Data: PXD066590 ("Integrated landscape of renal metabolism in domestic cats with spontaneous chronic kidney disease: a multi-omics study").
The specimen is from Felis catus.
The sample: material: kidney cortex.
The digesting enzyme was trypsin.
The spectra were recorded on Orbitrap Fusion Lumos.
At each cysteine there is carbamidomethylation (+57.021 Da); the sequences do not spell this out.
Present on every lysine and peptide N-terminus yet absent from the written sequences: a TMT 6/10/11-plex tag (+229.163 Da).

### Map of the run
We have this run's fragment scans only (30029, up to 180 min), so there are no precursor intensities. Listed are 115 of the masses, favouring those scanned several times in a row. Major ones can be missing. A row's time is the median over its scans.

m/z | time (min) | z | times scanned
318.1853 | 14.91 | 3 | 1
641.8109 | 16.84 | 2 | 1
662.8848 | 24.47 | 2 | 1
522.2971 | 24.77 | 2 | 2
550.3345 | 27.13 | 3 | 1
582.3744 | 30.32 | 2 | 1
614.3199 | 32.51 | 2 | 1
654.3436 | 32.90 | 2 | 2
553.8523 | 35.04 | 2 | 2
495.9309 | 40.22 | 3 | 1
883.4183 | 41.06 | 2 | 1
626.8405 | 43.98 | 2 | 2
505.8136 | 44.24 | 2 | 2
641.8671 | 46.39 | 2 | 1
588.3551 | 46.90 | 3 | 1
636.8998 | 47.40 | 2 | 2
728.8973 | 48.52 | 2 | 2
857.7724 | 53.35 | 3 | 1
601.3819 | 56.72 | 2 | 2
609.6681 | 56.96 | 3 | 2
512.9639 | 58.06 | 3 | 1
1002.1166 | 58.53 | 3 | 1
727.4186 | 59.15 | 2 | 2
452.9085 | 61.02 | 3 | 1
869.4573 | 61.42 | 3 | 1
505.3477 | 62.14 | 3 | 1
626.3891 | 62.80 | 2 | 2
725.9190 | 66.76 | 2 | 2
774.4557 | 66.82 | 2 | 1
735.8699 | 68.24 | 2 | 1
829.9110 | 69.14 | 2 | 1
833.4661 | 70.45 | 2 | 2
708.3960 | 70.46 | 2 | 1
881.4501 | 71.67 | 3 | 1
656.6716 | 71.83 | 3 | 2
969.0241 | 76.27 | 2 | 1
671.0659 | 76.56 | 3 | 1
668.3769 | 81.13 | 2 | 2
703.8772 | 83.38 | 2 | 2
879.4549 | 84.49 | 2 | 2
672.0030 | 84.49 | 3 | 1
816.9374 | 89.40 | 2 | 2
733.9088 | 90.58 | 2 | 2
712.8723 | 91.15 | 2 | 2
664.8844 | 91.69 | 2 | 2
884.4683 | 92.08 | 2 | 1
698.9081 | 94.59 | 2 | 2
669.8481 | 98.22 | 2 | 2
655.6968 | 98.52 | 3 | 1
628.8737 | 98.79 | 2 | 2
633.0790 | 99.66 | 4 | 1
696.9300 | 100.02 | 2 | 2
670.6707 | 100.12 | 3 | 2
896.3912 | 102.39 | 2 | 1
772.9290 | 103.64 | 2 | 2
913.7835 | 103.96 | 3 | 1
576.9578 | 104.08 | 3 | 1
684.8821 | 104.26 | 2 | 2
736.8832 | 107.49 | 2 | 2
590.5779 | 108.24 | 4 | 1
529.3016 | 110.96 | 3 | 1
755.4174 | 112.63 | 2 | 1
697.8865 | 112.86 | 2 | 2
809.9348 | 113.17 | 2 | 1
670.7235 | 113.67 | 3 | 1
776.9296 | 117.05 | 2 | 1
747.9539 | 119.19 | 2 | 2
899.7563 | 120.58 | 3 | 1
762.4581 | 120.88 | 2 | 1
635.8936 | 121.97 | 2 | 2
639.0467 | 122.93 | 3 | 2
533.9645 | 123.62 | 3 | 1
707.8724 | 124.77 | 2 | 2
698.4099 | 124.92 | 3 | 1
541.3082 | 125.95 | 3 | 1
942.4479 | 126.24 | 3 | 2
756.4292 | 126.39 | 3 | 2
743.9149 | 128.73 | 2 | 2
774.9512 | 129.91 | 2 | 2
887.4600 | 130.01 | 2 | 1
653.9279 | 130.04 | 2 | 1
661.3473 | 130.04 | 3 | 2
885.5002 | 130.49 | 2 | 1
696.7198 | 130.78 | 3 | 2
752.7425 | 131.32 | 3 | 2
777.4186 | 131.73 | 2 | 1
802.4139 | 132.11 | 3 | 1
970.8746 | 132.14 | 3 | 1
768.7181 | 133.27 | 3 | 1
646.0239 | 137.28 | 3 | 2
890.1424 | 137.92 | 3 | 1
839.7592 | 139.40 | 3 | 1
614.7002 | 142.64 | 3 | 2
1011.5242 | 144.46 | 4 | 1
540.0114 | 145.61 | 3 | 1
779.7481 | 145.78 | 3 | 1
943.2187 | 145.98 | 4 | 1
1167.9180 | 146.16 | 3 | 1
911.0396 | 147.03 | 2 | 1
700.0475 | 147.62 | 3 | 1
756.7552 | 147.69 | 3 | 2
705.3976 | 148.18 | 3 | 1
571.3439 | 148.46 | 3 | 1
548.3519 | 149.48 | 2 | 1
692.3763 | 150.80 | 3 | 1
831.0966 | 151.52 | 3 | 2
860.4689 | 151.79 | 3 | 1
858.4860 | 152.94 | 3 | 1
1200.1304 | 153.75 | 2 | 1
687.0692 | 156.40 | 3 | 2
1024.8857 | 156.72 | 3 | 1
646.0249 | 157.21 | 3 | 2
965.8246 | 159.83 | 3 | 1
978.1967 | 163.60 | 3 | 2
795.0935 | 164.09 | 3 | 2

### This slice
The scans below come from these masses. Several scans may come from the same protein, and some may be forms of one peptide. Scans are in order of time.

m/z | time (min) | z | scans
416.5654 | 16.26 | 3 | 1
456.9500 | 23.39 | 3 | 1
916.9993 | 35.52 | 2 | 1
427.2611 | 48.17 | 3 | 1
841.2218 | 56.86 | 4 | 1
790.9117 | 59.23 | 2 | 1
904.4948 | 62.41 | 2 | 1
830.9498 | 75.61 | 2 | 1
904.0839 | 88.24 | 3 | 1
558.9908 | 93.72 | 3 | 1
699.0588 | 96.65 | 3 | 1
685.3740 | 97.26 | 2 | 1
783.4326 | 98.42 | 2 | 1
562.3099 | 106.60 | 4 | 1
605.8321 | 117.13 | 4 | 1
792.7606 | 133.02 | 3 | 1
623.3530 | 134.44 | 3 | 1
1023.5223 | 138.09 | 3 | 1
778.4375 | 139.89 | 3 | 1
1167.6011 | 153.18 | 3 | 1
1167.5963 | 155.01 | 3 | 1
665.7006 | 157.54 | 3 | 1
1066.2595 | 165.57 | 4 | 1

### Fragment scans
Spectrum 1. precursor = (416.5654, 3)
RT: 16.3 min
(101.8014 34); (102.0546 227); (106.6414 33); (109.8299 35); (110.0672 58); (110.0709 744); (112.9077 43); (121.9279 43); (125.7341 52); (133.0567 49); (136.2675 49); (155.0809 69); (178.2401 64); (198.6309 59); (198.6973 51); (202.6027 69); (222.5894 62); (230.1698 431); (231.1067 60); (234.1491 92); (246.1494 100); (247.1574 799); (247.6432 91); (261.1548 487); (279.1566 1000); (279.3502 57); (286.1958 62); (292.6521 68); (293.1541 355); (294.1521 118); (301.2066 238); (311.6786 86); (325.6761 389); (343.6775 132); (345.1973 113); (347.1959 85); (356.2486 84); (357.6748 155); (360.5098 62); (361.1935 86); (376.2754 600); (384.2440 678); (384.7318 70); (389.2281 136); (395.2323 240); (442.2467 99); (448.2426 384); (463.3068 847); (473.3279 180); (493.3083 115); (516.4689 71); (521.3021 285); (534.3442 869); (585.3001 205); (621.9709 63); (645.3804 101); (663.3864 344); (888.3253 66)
Peak assignments:
376.2754  y1 +K
463.3068  y2 +S
534.3442  y3 +A
663.3864  y4 +E
301.2066  b1 +A
448.2426  b2 +M(+15.99)
585.3001  b3 +H
293.1541  b3^2
357.6748  b4^2 +E
645.3804  y4-H2O
384.2440  b2-CH4SO
521.3021  b3-CH4SO
395.2323  prec-CH4SO^3
102.0546  Imm-E
110.0709  Imm-H
230.1698  tag ion
Best match: AM(+15.99)HEASK
Posterior probability: 0.99
Next best: none found
From: Bridging integrator 1 (BIN1, A0ABI7YY02)

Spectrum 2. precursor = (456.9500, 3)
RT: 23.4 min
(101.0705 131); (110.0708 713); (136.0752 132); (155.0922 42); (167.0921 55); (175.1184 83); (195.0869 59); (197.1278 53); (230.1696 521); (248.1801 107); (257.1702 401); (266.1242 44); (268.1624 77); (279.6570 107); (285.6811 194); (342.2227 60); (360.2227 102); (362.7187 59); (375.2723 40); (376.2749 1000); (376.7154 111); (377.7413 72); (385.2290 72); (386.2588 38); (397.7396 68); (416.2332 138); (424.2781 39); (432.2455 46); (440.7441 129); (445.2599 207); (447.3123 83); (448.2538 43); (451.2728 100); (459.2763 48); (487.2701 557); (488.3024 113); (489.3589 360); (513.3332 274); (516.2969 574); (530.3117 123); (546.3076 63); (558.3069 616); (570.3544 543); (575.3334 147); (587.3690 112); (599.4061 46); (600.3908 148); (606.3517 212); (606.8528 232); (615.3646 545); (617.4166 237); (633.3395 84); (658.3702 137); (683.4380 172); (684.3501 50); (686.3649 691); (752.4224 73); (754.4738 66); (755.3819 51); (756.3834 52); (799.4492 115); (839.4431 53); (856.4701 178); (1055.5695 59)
Peak assignments:
376.2749  y1 +K
489.3589  y2 +L
617.4166  y3 +Q
754.4738  y4 +H
377.7413  y4^2
445.2599  b2 +SQ
516.2969  b3 +A
615.3646  b4 +V
752.4224  b5 +H
376.7154  b5^2
440.7441  b6^2 +Q
599.4061  y3-H2O
600.3908  y3-NH3
488.3024  a3
587.3690  a4
451.2728  prec-NH3^3
101.0705  Imm-Q
110.0708  Imm-H
230.1696  tag ion
Best match: SQAVHQLK
Posterior probability: 0.99
Next best: none found
From: Lysine--tRNA ligase (KARS1, A0ABI7W7T6)

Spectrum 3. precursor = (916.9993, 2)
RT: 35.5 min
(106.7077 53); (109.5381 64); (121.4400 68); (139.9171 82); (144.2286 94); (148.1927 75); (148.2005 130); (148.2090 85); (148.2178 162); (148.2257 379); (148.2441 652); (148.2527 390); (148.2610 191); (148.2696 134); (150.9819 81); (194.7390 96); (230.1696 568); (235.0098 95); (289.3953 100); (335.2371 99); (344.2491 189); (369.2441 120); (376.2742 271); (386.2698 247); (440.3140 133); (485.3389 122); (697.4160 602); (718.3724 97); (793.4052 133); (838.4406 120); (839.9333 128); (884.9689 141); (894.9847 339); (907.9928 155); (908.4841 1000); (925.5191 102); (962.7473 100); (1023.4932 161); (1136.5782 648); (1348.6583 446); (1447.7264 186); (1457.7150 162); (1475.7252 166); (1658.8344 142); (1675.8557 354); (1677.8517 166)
Peak assignments:
376.2742  y1 +K
793.4052  y4 +CQE
1023.4932  y6 +TE
1136.5782  y7 +I
1348.6583  y9 +PD
1447.7264  y10 +V
386.2698  b1 +R
485.3389  b2 +V
697.4160  b4 +PD
1457.7150  b10
907.9928  prec-H2O^2
908.4841  prec-NH3^2
230.1696  tag ion
Best match: RVPDITECQEK
Posterior probability: 0.99
Next best: none found
From: NADH dehydrogenase [ubiquinone] 1 beta subcomplex subunit 10 (NDUFB10, A0ABI7WCT0)

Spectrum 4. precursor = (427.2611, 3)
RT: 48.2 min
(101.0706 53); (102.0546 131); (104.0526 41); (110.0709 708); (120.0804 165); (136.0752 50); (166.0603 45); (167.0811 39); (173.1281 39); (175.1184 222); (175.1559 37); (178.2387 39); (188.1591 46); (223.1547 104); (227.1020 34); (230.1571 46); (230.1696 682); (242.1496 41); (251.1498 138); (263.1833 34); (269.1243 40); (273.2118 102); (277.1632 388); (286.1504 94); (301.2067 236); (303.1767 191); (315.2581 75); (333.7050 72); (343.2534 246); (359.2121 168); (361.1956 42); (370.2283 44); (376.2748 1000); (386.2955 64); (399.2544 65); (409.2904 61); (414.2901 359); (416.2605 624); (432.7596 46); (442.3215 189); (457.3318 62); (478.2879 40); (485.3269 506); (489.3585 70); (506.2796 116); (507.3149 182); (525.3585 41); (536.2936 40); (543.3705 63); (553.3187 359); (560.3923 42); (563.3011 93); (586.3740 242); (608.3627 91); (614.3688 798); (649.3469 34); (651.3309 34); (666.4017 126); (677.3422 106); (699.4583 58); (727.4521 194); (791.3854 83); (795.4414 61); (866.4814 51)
Peak assignments:
175.1184  y1 +R
303.1767  y2 +Q
416.2605  y3 +L
553.3187  y4 +H
277.1632  y4^2
666.4017  y5 +L
333.7050  y5^2
795.4414  y6 +E
866.4814  y7 +A
301.2067  b1 +A
414.2901  b2 +L
485.3269  b3 +A
614.3688  b4 +E
727.4521  b5 +L
432.7596  b6^2 +H
286.1504  y2-NH3
536.2936  y4-NH3
273.2118  a1
386.2955  a2
457.3318  a3
586.3740  a4
699.4583  a5
223.1547  int LH-CO
242.1496  int LQ
251.1498  int LH
101.0706  Imm-Q
102.0546  Imm-E
110.0709  Imm-H
230.1696  tag ion
Best match: ALAELHLQR
Posterior probability: 0.99
Next best: none found
From: Peroxisomal biogenesis factor 26 (PEX26, A0ABI7YPG0)

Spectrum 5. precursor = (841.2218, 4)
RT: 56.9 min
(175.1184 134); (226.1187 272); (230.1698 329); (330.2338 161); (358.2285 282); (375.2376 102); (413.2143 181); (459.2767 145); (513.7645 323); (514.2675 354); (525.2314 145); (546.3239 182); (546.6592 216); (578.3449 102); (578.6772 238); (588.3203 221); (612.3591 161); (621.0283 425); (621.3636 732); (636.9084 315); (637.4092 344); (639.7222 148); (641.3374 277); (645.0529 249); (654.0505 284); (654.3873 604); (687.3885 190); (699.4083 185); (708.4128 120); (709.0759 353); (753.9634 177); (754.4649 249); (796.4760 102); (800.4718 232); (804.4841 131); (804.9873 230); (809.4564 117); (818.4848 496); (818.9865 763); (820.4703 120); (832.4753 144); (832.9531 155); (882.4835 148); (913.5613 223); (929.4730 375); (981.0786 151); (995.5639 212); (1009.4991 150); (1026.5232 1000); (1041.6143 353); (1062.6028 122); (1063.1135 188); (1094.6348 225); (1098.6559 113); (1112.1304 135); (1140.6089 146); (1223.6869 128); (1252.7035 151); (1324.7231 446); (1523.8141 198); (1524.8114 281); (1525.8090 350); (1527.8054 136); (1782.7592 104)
Peak assignments:
175.1184  y1 +R
358.2285  b1 +Q
459.2767  b2 +T
588.3203  b3 +E
687.3885  b4 +V
800.4718  b5 +L
913.5613  b6 +L
1041.6143  b7 +Q
1252.7035  b9 +PN
330.2338  a1
230.1698  tag ion
Best match: QTEVLLQPNPNARIEEFVYEKLDR picked at isotope +2
Posterior probability: 0.80
Next best: none found
From: Endophilin-B1 (SH3GLB1, A0ABI7YU88), if the peptide is right

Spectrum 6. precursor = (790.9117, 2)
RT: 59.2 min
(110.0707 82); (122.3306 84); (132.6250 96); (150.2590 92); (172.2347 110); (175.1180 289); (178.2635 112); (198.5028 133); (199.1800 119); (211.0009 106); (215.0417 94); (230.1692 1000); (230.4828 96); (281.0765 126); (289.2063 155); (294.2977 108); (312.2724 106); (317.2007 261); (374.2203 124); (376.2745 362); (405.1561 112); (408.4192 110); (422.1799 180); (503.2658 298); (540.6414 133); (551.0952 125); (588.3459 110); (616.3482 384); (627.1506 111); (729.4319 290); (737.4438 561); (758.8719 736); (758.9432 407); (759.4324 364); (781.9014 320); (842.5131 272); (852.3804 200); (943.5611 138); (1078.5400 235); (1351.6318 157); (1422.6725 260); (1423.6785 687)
Peak assignments:
175.1180  y1 +R
422.1799  y3 +CS
852.3804  y7
1078.5400  y9 +LI
317.2007  b1 +S
374.2203  b2 +G
503.2658  b3 +E
616.3482  b4 +L
729.4319  b5 +I
842.5131  b6 +L
943.5611  b7 +T
405.1561  y3-NH3
289.2063  a1
781.9014  prec-H2O^2
230.1692  tag ion
Best match: SGELILTSECSR
Posterior probability: 0.99
Next best: none found
From: Large ribosomal subunit protein mL62 (MRPL58, A0ABI8AKI9)

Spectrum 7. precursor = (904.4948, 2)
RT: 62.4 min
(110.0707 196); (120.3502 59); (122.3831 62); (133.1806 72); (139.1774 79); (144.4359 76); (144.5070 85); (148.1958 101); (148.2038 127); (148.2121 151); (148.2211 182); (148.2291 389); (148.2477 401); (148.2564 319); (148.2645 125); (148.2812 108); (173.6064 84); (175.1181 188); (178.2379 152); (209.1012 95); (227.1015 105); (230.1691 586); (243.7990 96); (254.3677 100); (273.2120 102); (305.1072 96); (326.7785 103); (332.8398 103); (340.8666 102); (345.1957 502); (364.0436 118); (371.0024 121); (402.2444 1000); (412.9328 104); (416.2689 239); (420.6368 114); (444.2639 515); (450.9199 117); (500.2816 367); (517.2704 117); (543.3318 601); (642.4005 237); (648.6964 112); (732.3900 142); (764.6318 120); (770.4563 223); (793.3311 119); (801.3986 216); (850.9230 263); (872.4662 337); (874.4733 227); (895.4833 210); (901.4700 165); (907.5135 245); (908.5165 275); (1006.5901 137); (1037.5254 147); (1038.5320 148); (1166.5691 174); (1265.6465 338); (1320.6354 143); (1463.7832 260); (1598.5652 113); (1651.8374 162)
Peak assignments:
175.1181  y1 +R
402.2444  y4 +GLG
517.2704  y5 +D
801.3986  y7 +HF
1037.5254  y9 +HV
345.1957  b1 +D
444.2639  b2 +V
543.3318  b3 +V
642.4005  b4 +V
770.4563  b5 +Q
907.5135  b6 +H
1006.5901  b7 +V
416.2689  a2
895.4833  prec-NH3^2
110.0707  Imm-H
230.1691  tag ion
908.5165  b6 isotope
1038.5320  y9 isotope
Best match: DVVVQHVHFDGLGR picked at isotope +1
Posterior probability: 0.99
Next best: none found
From: POTRA domain-containing protein (SAMM50, A0ABI7YF38)

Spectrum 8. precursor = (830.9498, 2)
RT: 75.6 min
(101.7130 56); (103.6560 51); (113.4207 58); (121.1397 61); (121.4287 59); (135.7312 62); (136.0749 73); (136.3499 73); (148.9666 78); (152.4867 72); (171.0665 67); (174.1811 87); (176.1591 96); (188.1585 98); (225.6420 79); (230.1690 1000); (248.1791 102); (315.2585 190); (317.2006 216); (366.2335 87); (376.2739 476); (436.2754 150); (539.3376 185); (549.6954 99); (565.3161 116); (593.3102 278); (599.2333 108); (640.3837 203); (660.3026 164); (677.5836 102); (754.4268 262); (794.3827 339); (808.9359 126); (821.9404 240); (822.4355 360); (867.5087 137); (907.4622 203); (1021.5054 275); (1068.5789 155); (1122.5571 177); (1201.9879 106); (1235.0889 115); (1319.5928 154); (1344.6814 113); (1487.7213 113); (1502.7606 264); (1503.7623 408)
Peak assignments:
376.2739  y1 +K
539.3376  y2 +Y
640.3837  y3 +T
754.4268  y4 +N
867.5087  y5 +L
1068.5789  y7 +SN
1344.6814  y9 +FE
317.2006  b1 +S
593.3102  b3 +FE
794.3827  b5 +SN
907.4622  b6 +L
1021.5054  b7 +N
1122.5571  b8 +T
436.2754  a2
565.3161  a3
821.9404  prec-H2O^2
822.4355  prec-NH3^2
136.0749  Imm-Y
230.1690  tag ion
Best match: SFESNLNTYK
Posterior probability: 0.99
Next best: none found
From: ATP-dependent 6-phosphofructokinase (PFKP, A0ABI7YTJ9)

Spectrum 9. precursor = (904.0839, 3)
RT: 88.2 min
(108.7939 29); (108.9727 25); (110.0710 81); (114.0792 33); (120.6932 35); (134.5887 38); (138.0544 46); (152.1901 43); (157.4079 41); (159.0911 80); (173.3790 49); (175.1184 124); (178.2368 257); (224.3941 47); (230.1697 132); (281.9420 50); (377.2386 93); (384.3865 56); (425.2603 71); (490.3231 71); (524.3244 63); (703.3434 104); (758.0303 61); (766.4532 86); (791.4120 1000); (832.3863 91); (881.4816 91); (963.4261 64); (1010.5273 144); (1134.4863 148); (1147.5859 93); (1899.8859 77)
Peak assignments:
175.1184  y1 +R
425.2603  y3 +HL
524.3244  y4 +V
766.4532  y6 +EL
881.4816  y7 +D
1010.5273  y8 +E
1147.5859  y9 +H
703.3434  b4
832.3863  b5 +E
963.4261  b6 +M
1134.4863  b8 +GN
110.0710  Imm-H
159.0911  Imm-W
230.1697  tag ion
Best match: TEQDEMGNWNEHEDELVHLR
Posterior probability: 0.99
Next best: none found
From: Dihydropyrimidine dehydrogenase [NADP(+)] (DPYD, A0ABI7YEE6)

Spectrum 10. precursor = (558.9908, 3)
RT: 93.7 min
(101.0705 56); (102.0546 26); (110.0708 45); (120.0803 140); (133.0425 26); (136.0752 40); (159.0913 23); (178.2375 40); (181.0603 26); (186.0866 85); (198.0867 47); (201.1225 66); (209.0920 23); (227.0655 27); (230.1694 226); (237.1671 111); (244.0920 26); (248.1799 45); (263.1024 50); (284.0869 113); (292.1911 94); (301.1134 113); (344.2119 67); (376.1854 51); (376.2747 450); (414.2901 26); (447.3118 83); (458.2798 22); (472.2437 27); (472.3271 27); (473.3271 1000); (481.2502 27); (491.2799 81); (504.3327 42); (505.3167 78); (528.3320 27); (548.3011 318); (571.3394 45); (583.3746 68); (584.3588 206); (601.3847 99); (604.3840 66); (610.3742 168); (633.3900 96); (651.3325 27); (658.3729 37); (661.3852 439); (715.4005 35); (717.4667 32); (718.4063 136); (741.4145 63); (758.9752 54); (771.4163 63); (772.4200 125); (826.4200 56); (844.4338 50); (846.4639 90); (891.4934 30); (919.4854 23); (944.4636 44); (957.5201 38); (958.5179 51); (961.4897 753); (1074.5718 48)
Peak assignments:
376.2747  y1 +K
473.3271  y2 +P
237.1671  y2^2
601.3847  y3 +Q
344.2119  b1 +N
491.2799  b2 +F
548.3011  b3 +G
661.3852  b4 +I
718.4063  b5 +G
846.4639  b6 +Q
961.4897  b7 +D
1074.5718  b8 +I
583.3746  y3-H2O
584.3588  y3-NH3
944.4636  b7-NH3
633.3900  a4
186.0866  int GQ
244.0920  int QD
301.1134  int GQD
101.0705  Imm-Q
120.0803  Imm-F
230.1694  tag ion
Best match: NFGIGQDIQPK
Posterior probability: 0.99
Next best: none found
From: 60S ribosomal protein L7a (RPL7A, A0ABI7VU21)

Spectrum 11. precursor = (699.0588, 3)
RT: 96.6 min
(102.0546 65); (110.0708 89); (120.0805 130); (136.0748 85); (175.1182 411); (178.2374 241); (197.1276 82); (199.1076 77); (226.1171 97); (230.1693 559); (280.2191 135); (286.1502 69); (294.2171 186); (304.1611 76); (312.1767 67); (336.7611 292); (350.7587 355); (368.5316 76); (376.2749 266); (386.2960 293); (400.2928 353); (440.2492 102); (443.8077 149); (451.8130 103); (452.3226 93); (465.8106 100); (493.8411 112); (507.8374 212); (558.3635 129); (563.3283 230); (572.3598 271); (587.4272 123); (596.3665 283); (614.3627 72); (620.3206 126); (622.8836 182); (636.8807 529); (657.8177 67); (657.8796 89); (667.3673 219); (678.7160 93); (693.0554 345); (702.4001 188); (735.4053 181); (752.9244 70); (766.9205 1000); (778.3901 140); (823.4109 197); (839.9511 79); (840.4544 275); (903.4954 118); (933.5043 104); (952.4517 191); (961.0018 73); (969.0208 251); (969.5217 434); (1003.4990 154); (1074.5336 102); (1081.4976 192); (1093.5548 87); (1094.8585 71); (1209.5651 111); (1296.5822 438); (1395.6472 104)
Peak assignments:
175.1182  y1 +R
563.3283  y4 +FIQ
823.4109  y6 +ME
952.4517  y7 +E
1081.4976  y8 +E
1296.5822  y10 +SQ
1395.6472  y11 +V
587.4272  b1 +K
294.2171  b1^2
350.7587  b2^2 +L
400.2928  b3^2 +V
443.8077  b4^2 +S
507.8374  b5^2 +Q
572.3598  b6^2 +E
636.8807  b7^2 +E
702.4001  b8^2 +M
766.9205  b9^2 +E
840.4544  b10^2 +F
286.1502  y2-NH3
693.0554  prec-H2O^3
102.0546  Imm-E
120.0805  Imm-F
230.1693  tag ion
Best match: KLVSQEEMEFIQR
Posterior probability: 0.99
Next best: none found
From: Alpha-ketoglutarate dehydrogenase subunit 4 (KGD4, A0ABI7XYJ1)

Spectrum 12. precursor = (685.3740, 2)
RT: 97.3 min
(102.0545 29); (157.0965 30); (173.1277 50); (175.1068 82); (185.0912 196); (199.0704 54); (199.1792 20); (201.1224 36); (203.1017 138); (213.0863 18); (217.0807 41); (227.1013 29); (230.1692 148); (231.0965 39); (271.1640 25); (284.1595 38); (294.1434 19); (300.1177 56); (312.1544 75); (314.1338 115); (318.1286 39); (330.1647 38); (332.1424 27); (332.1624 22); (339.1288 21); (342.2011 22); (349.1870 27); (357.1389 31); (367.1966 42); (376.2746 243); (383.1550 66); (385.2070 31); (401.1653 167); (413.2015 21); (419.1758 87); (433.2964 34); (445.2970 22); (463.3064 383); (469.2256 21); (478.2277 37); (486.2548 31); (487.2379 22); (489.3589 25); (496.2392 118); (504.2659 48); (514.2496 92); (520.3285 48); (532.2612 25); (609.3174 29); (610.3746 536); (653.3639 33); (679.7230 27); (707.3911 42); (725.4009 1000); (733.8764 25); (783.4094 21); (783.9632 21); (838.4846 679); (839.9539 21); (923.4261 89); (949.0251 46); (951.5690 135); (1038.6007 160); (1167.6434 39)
Peak assignments: no ion series assigned
Best match: not identified

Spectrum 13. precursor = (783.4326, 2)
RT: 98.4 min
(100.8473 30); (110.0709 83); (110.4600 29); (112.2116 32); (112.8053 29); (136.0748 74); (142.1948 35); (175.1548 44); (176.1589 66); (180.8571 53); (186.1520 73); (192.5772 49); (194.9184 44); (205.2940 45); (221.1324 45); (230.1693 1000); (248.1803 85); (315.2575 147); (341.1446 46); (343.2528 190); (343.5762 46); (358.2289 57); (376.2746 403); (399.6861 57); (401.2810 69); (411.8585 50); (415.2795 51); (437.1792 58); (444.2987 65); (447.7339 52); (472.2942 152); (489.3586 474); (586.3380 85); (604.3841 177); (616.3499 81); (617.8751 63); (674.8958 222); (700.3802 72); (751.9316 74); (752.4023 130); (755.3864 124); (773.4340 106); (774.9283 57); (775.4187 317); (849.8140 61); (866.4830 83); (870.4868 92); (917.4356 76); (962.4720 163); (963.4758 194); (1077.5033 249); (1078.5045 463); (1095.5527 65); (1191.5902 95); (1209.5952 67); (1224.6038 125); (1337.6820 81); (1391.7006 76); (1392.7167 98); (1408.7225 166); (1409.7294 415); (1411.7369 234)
Peak assignments:
376.2746  y1 +K
489.3586  y2 +I
604.3841  y3 +D
866.4830  y5 +FD
343.2528  b1 +L
472.2942  b2 +E
586.3380  b3 +N
700.3802  b4 +N
962.4720  b6 +FD
1077.5033  b7 +D
315.2575  a1
444.2987  a2
230.1693  tag ion
963.4758  b6 isotope
Best match: LENNFDDIK
Posterior probability: 0.99
Next best: none found
From: Dihydropyrimidine dehydrogenase [NADP(+)] (DPYD, A0ABI7YEE6)

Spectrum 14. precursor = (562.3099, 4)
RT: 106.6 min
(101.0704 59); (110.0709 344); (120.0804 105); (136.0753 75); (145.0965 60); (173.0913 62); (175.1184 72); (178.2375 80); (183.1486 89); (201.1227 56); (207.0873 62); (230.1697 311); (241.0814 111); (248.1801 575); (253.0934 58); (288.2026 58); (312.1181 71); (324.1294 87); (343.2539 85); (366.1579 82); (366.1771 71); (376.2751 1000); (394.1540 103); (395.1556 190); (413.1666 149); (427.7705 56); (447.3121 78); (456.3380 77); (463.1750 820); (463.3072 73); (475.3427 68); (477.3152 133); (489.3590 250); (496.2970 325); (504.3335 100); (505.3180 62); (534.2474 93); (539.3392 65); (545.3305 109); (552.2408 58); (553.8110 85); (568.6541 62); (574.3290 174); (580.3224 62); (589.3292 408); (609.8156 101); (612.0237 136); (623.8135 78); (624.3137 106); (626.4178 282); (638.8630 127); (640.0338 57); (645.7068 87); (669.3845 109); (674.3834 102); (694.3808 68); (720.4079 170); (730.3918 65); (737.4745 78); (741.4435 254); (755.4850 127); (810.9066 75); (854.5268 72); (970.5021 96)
Peak assignments: no ion series assigned
Best match: none found

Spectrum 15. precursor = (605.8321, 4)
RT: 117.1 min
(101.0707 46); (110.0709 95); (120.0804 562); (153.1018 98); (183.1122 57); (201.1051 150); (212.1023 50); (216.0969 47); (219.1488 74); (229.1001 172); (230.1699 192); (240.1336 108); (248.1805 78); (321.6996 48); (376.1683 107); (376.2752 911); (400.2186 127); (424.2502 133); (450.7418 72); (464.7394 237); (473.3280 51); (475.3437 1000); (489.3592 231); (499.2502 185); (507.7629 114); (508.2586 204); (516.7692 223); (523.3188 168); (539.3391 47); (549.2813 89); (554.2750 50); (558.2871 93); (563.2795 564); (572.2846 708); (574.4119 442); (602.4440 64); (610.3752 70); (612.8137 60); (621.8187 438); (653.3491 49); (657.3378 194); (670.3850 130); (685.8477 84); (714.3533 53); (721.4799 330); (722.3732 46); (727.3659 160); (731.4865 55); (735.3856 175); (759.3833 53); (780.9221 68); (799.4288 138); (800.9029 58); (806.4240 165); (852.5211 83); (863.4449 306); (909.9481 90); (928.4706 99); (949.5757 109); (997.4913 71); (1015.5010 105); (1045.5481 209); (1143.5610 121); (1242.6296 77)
Peak assignments:
376.2752  y1 +K
489.3592  y2 +I
602.4440  y3 +I
731.4865  y4 +E
653.3491  b10^2
759.3833  b12^2 +PD
909.9481  b15^2 +TAE
800.9029  b13-H2O^2
101.0707  Imm-Q
110.0709  Imm-H
230.1699  tag ion
Best match: SPDLLMHQGPPDTAEIIK
Posterior probability: 0.45
Next best: none found
From: Alpha-ketoglutarate dehydrogenase subunit 4 (KGD4, A0ABI7XYJ1), if the peptide is right

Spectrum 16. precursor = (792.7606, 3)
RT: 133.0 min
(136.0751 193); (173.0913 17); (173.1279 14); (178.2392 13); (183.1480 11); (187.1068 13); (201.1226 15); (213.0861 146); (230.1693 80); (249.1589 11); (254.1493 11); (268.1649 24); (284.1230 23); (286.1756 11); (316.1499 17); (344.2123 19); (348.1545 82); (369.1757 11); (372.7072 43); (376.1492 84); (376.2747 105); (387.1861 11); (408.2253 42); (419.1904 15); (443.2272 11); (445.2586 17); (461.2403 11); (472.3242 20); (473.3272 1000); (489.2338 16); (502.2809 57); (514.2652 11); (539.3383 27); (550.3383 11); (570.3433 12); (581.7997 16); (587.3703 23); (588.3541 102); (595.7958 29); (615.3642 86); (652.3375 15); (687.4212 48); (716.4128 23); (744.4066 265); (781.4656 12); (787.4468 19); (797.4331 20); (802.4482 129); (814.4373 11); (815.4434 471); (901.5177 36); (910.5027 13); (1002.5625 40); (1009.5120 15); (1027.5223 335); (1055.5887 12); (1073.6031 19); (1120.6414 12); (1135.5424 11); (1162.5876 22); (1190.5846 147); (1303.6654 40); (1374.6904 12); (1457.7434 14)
Peak assignments:
376.2747  y1 +K
473.3272  y2 +P
588.3541  y3 +D
687.4212  y4 +V
802.4482  y5 +D
901.5177  y6 +V
1002.5625  y7 +T
1073.6031  y8 +A
344.2123  b1 +N
445.2586  b2 +T
502.2809  b3 +G
615.3642  b4 +I
744.4066  b5 +E
815.4434  b6 +A
1027.5223  b8 +PD
1190.5846  b9 +Y
1303.6654  b10 +L
570.3433  y3-H2O
1055.5887  y8-H2O
797.4331  b6-H2O
1009.5120  b8-H2O
1457.7434  b12-H2O
587.3703  a4
716.4128  a5
787.4468  a6
1162.5876  a9
173.0913  int AT
173.1279  int TV-CO
201.1226  int TV
213.0861  int PD
268.1649  int LAT-H2O
284.1230  int APD
286.1756  int LAT
316.1499  int TVD
376.1492  int PDY
387.1861  int ATVD
489.2338  int PDYL
136.0751  Imm-Y
230.1693  tag ion
Best match: NTGIEAPDYLATVDVDPK
Posterior probability: 0.99
Next best: none found
From: Methanethiol oxidase (SELENBP1, A0ABI7Z859)

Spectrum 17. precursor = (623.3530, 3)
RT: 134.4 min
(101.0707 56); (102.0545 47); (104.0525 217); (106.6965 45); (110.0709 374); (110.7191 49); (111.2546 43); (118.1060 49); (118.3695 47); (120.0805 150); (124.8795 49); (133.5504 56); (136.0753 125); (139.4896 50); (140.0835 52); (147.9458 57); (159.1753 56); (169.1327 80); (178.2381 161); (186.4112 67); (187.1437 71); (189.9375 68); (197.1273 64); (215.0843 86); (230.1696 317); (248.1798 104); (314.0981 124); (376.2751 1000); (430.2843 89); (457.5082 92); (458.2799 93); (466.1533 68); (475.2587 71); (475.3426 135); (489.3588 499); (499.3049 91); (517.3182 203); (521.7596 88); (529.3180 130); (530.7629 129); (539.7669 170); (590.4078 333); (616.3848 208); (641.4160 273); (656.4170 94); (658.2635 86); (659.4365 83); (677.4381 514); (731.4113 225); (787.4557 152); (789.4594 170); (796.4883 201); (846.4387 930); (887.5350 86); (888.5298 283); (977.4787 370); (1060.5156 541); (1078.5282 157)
Peak assignments:
376.2751  y1 +K
489.3588  y2 +L
590.4078  y3 +T
677.4381  y4 +S
430.2843  b2 +SL
517.3182  b3 +S
616.3848  b4 +V
731.4113  b5 +D
846.4387  b6 +D
977.4787  b7 +M
1078.5282  b8 +T
499.3049  b3-H2O
1060.5156  b8-H2O
104.0525  Imm-M
230.1696  tag ion
Best match: SLSVDDMTLSTLK
Posterior probability: 0.99
Next best: none found
From: Dihydropyrimidine dehydrogenase [NADP(+)] (DPYD, A0ABI7YEE6)

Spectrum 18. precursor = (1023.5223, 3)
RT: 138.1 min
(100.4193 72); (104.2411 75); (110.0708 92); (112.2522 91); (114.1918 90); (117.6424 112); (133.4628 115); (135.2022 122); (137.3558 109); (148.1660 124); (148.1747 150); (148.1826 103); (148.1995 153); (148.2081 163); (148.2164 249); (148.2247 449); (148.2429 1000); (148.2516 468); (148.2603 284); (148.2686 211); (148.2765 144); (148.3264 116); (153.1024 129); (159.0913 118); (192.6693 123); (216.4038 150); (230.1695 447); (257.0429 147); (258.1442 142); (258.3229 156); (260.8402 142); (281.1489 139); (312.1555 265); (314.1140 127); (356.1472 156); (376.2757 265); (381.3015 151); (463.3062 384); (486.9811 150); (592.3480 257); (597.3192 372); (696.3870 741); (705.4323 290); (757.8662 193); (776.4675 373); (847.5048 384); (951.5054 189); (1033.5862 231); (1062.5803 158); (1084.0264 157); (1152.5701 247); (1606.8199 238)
Peak assignments:
376.2757  y1 +K
463.3062  y2 +S
592.3480  y3 +E
705.4323  y4 +L
776.4675  y5 +A
847.5048  y6 +A
1033.5862  y7 +W
597.3192  b3 +HTE
696.3870  b4 +V
1152.5701  b9
312.1555  int PVD
110.0708  Imm-H
159.0913  Imm-W
230.1695  tag ion
Best match: HTEVPAGACPVDPFEAQWAALESK
Posterior probability: 0.90
Next best: none found
From: Protein numb homolog (NUMB, A0ABI7ZKK3)

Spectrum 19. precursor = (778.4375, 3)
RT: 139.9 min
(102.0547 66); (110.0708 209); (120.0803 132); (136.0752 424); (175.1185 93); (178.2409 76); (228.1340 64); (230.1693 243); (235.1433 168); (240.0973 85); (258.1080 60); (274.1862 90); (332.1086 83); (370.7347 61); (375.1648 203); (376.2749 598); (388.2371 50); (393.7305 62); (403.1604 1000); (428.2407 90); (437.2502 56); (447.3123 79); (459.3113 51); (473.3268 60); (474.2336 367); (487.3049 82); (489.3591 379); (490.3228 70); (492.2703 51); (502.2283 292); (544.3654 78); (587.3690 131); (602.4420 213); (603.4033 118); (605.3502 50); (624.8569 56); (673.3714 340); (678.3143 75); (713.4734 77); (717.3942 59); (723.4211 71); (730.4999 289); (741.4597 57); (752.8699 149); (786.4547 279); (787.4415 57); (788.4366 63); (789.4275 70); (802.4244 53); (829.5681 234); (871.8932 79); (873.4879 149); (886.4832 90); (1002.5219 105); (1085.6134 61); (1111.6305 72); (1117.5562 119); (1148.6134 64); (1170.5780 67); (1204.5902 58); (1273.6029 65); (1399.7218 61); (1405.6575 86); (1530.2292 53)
Peak assignments:
376.2749  y1 +K
489.3591  y2 +I
602.4420  y3 +L
730.4999  y4 +Q
829.5681  y5 +V
388.2371  b2 +SA
487.3049  b3 +V
673.3714  b5 +GE
786.4547  b6 +L
873.4879  b7 +S
1002.5219  b8 +E
1117.5562  b9 +D
1204.5902  b10 +S
1405.6575  b12 +SN
713.4734  y4-NH3
886.4832  y14-H2O^2
1273.6029  b11-H2O
459.3113  a3
228.1340  int AVG
332.1086  int SED
102.0547  Imm-E
230.1693  tag ion
Best match: SAVGELSEDSSNVVQLIK
Posterior probability: 0.99
Next best: none found
From: Integrin beta (ITGB2, A0ABI7ZVN3)

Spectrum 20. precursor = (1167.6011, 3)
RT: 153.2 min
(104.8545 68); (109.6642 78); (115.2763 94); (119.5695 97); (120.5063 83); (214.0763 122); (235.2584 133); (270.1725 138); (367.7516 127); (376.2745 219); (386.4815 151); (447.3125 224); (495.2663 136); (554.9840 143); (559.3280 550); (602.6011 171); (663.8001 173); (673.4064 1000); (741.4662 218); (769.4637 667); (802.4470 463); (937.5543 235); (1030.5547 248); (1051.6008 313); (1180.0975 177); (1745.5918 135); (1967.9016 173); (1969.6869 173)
Peak assignments:
376.2745  y1 +K
447.3125  y2 +A
673.4064  y4 +PE
802.4470  y5 +E
1030.5547  y7 +EV
559.3280  b3 +SLE
769.4637  b5 +PL
937.5543  b7 +PA
1051.6008  b8 +N
741.4662  a5
Best match: SLEPLPANGPDFGALGEEAEFVEVEPEAK picked at isotope +1
Posterior probability: 0.90
Next best: none found
From: POTRA domain-containing protein (SAMM50, A0ABI7YF38)

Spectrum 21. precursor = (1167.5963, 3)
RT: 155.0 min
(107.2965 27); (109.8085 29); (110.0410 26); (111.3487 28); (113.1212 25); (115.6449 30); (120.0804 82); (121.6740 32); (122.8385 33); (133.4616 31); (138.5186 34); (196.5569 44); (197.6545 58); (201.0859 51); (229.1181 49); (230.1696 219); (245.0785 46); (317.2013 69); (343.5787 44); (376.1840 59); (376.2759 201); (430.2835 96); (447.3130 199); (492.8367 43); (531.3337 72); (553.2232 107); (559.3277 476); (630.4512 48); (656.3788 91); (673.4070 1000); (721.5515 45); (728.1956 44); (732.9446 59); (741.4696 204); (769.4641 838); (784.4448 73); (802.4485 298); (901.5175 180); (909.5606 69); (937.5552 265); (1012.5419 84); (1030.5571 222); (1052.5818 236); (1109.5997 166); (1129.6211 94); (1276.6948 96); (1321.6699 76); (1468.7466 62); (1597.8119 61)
Peak assignments:
376.2759  y1 +K
447.3130  y2 +A
673.4070  y4 +PE
802.4485  y5 +E
901.5175  y6 +V
1030.5571  y7 +E
1129.6211  y8 +V
1276.6948  y9 +F
317.2013  b1 +S
430.2835  b2 +L
559.3277  b3 +E
656.3788  b4 +P
769.4641  b5 +L
937.5552  b7 +PA
1052.5818  b8 +N(+0.98)
1109.5997  b9 +G
1321.6699  b11 +PD
1468.7466  b12 +F
784.4448  y5-H2O
1012.5419  y7-H2O
531.3337  a3
741.4696  a5
909.5606  a7
201.0859  int EA
229.1181  int VE
376.1840  int EFV
553.2232  int PAN(+0.98)GPD
120.0804  Imm-F
230.1696  tag ion
Best match: SLEPLPAN(+0.98)GPDFGALGEEAEFVEVEPEAK
Posterior probability: 0.99
Next best: none found
From: POTRA domain-containing protein (SAMM50, A0ABI7YF38)

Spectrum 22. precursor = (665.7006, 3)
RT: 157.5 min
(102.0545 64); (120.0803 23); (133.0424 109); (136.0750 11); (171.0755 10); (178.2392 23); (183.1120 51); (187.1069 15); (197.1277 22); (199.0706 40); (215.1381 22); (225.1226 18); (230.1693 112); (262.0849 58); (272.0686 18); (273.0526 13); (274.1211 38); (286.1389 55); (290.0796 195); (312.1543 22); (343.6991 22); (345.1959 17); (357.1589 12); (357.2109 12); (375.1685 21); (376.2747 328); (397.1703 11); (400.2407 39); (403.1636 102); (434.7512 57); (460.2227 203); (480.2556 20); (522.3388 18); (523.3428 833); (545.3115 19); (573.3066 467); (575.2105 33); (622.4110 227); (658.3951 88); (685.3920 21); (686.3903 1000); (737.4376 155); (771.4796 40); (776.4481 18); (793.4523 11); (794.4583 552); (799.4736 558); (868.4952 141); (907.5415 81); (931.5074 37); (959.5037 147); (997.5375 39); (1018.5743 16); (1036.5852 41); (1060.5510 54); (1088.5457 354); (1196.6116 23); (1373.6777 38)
Peak assignments:
376.2747  y1 +K
523.3428  y2 +F
622.4110  y3 +V
737.4376  y4 +D
794.4583  y5 +G
907.5415  y6 +I
1036.5852  y7 +E
1196.6116  y8 +C
345.1959  b1 +D
460.2227  b2 +D
573.3066  b3 +L
686.3903  b4 +I
799.4736  b5 +I
959.5037  b6 +C
1088.5457  b7 +E
1373.6777  b10 +IGD
776.4481  y5-H2O
1018.5743  y7-H2O
545.3115  a3
658.3951  a4
771.4796  a5
931.5074  a6
1060.5510  a7
262.0849  int CE-CO
272.0686  int CE-H2O
274.1211  int IC
286.1389  int IGD
290.0796  int CE
403.1636  int ICE
102.0545  Imm-E
120.0803  Imm-F
133.0424  Imm-C(cam)
230.1693  tag ion
Best match: DDLIICEIGDVFK
Posterior probability: 0.99
Next best: none found
From: POTRA domain-containing protein (SAMM50, A0ABI7YF38)

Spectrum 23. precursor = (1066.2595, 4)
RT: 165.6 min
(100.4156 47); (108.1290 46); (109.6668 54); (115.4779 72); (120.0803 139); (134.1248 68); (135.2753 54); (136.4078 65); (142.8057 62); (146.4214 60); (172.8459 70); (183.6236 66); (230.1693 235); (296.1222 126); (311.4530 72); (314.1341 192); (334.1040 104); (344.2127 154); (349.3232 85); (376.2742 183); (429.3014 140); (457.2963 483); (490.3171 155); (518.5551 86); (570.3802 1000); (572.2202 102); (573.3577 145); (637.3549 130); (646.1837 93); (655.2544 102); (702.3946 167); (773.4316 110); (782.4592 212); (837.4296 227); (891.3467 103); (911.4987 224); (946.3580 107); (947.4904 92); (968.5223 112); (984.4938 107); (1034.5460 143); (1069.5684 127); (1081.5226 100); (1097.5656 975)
Peak assignments:
376.2742  y1 +K
490.3171  y2 +N
637.3549  y3 +M(+15.99)
837.4296  y5 +AE
984.4938  y6 +F
344.2127  b1 +N
457.2963  b2 +I
570.3802  b3 +L
782.4592  b5 +PD
911.4987  b6 +E
968.5223  b7 +G
1097.5656  b8 +E
573.3577  y3-CH4SO
702.3946  y4-CH4SO
773.4316  y5-CH4SO
1034.5460  y7-CH4SO
1081.5226  y7-NH3
429.3014  a2
1069.5684  a8
296.1222  int PTD-H2O
314.1341  int PTD
334.1040  int DSM
572.2202  int PTDEE
120.0803  Imm-F
230.1693  tag ion
Best match: NILPDEGEPTDEETTGDISDSMDFVLLNFAEM(+15.99)NK picked at isotope +1
Posterior probability: 0.90
Next best: none found
From: Vacuolar protein sorting-associated protein 35 (VPS35, A0ABI7W6R7)

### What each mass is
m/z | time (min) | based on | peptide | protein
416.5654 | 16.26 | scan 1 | AM(+15.99)HEASK | BIN1
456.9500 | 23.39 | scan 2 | SQAVHQLK | KARS1
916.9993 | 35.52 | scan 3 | RVPDITECQEK | NDUFB10
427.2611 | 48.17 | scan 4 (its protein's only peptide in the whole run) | ALAELHLQR | PEX26 (rests on one peptide)
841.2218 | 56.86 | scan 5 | QTEVLLQPNPNARIEEFVYEKLDR picked at isotope +2 (uncertain) | SH3GLB1, if the peptide is right
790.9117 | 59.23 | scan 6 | SGELILTSECSR | MRPL58
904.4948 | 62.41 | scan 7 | DVVVQHVHFDGLGR picked at isotope +1 | SAMM50
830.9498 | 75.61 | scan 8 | SFESNLNTYK | PFKP
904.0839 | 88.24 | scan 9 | TEQDEMGNWNEHEDELVHLR | DPYD
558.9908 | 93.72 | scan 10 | NFGIGQDIQPK | RPL7A
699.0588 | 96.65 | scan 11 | KLVSQEEMEFIQR | KGD4
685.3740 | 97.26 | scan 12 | no label | -
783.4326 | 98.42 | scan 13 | LENNFDDIK | DPYD
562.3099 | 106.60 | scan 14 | no label | -
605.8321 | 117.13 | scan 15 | SPDLLMHQGPPDTAEIIK (only a guess) | KGD4, if the peptide is right
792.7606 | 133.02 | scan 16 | NTGIEAPDYLATVDVDPK | SELENBP1
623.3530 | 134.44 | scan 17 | SLSVDDMTLSTLK | DPYD
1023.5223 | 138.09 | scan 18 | HTEVPAGACPVDPFEAQWAALESK | NUMB
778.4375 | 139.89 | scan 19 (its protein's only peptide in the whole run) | SAVGELSEDSSNVVQLIK | ITGB2 (rests on one peptide)
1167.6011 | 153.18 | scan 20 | SLEPLPANGPDFGALGEEAEFVEVEPEAK picked at isotope +1 | SAMM50
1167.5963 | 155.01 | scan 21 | SLEPLPAN(+0.98)GPDFGALGEEAEFVEVEPEAK | SAMM50
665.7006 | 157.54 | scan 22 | DDLIICEIGDVFK | SAMM50
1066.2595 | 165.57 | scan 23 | NILPDEGEPTDEETTGDISDSMDFVLLNFAEM(+15.99)NK picked at isotope +1 | VPS35

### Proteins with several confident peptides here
- Scans 7, 20, 21 and 22: 3 peptides of POTRA domain-containing protein (SAMM50, A0ABI7YF38). These scans cover residues 8-36, 44-57 and 60-72 of its 469 residues.
- Scans 9, 13 and 17: 3 peptides of Dihydropyrimidine dehydrogenase [NADP(+)] (DPYD, A0ABI7YEE6). These scans cover residues 55-63, 260-272 and 411-430 of its 1045 residues.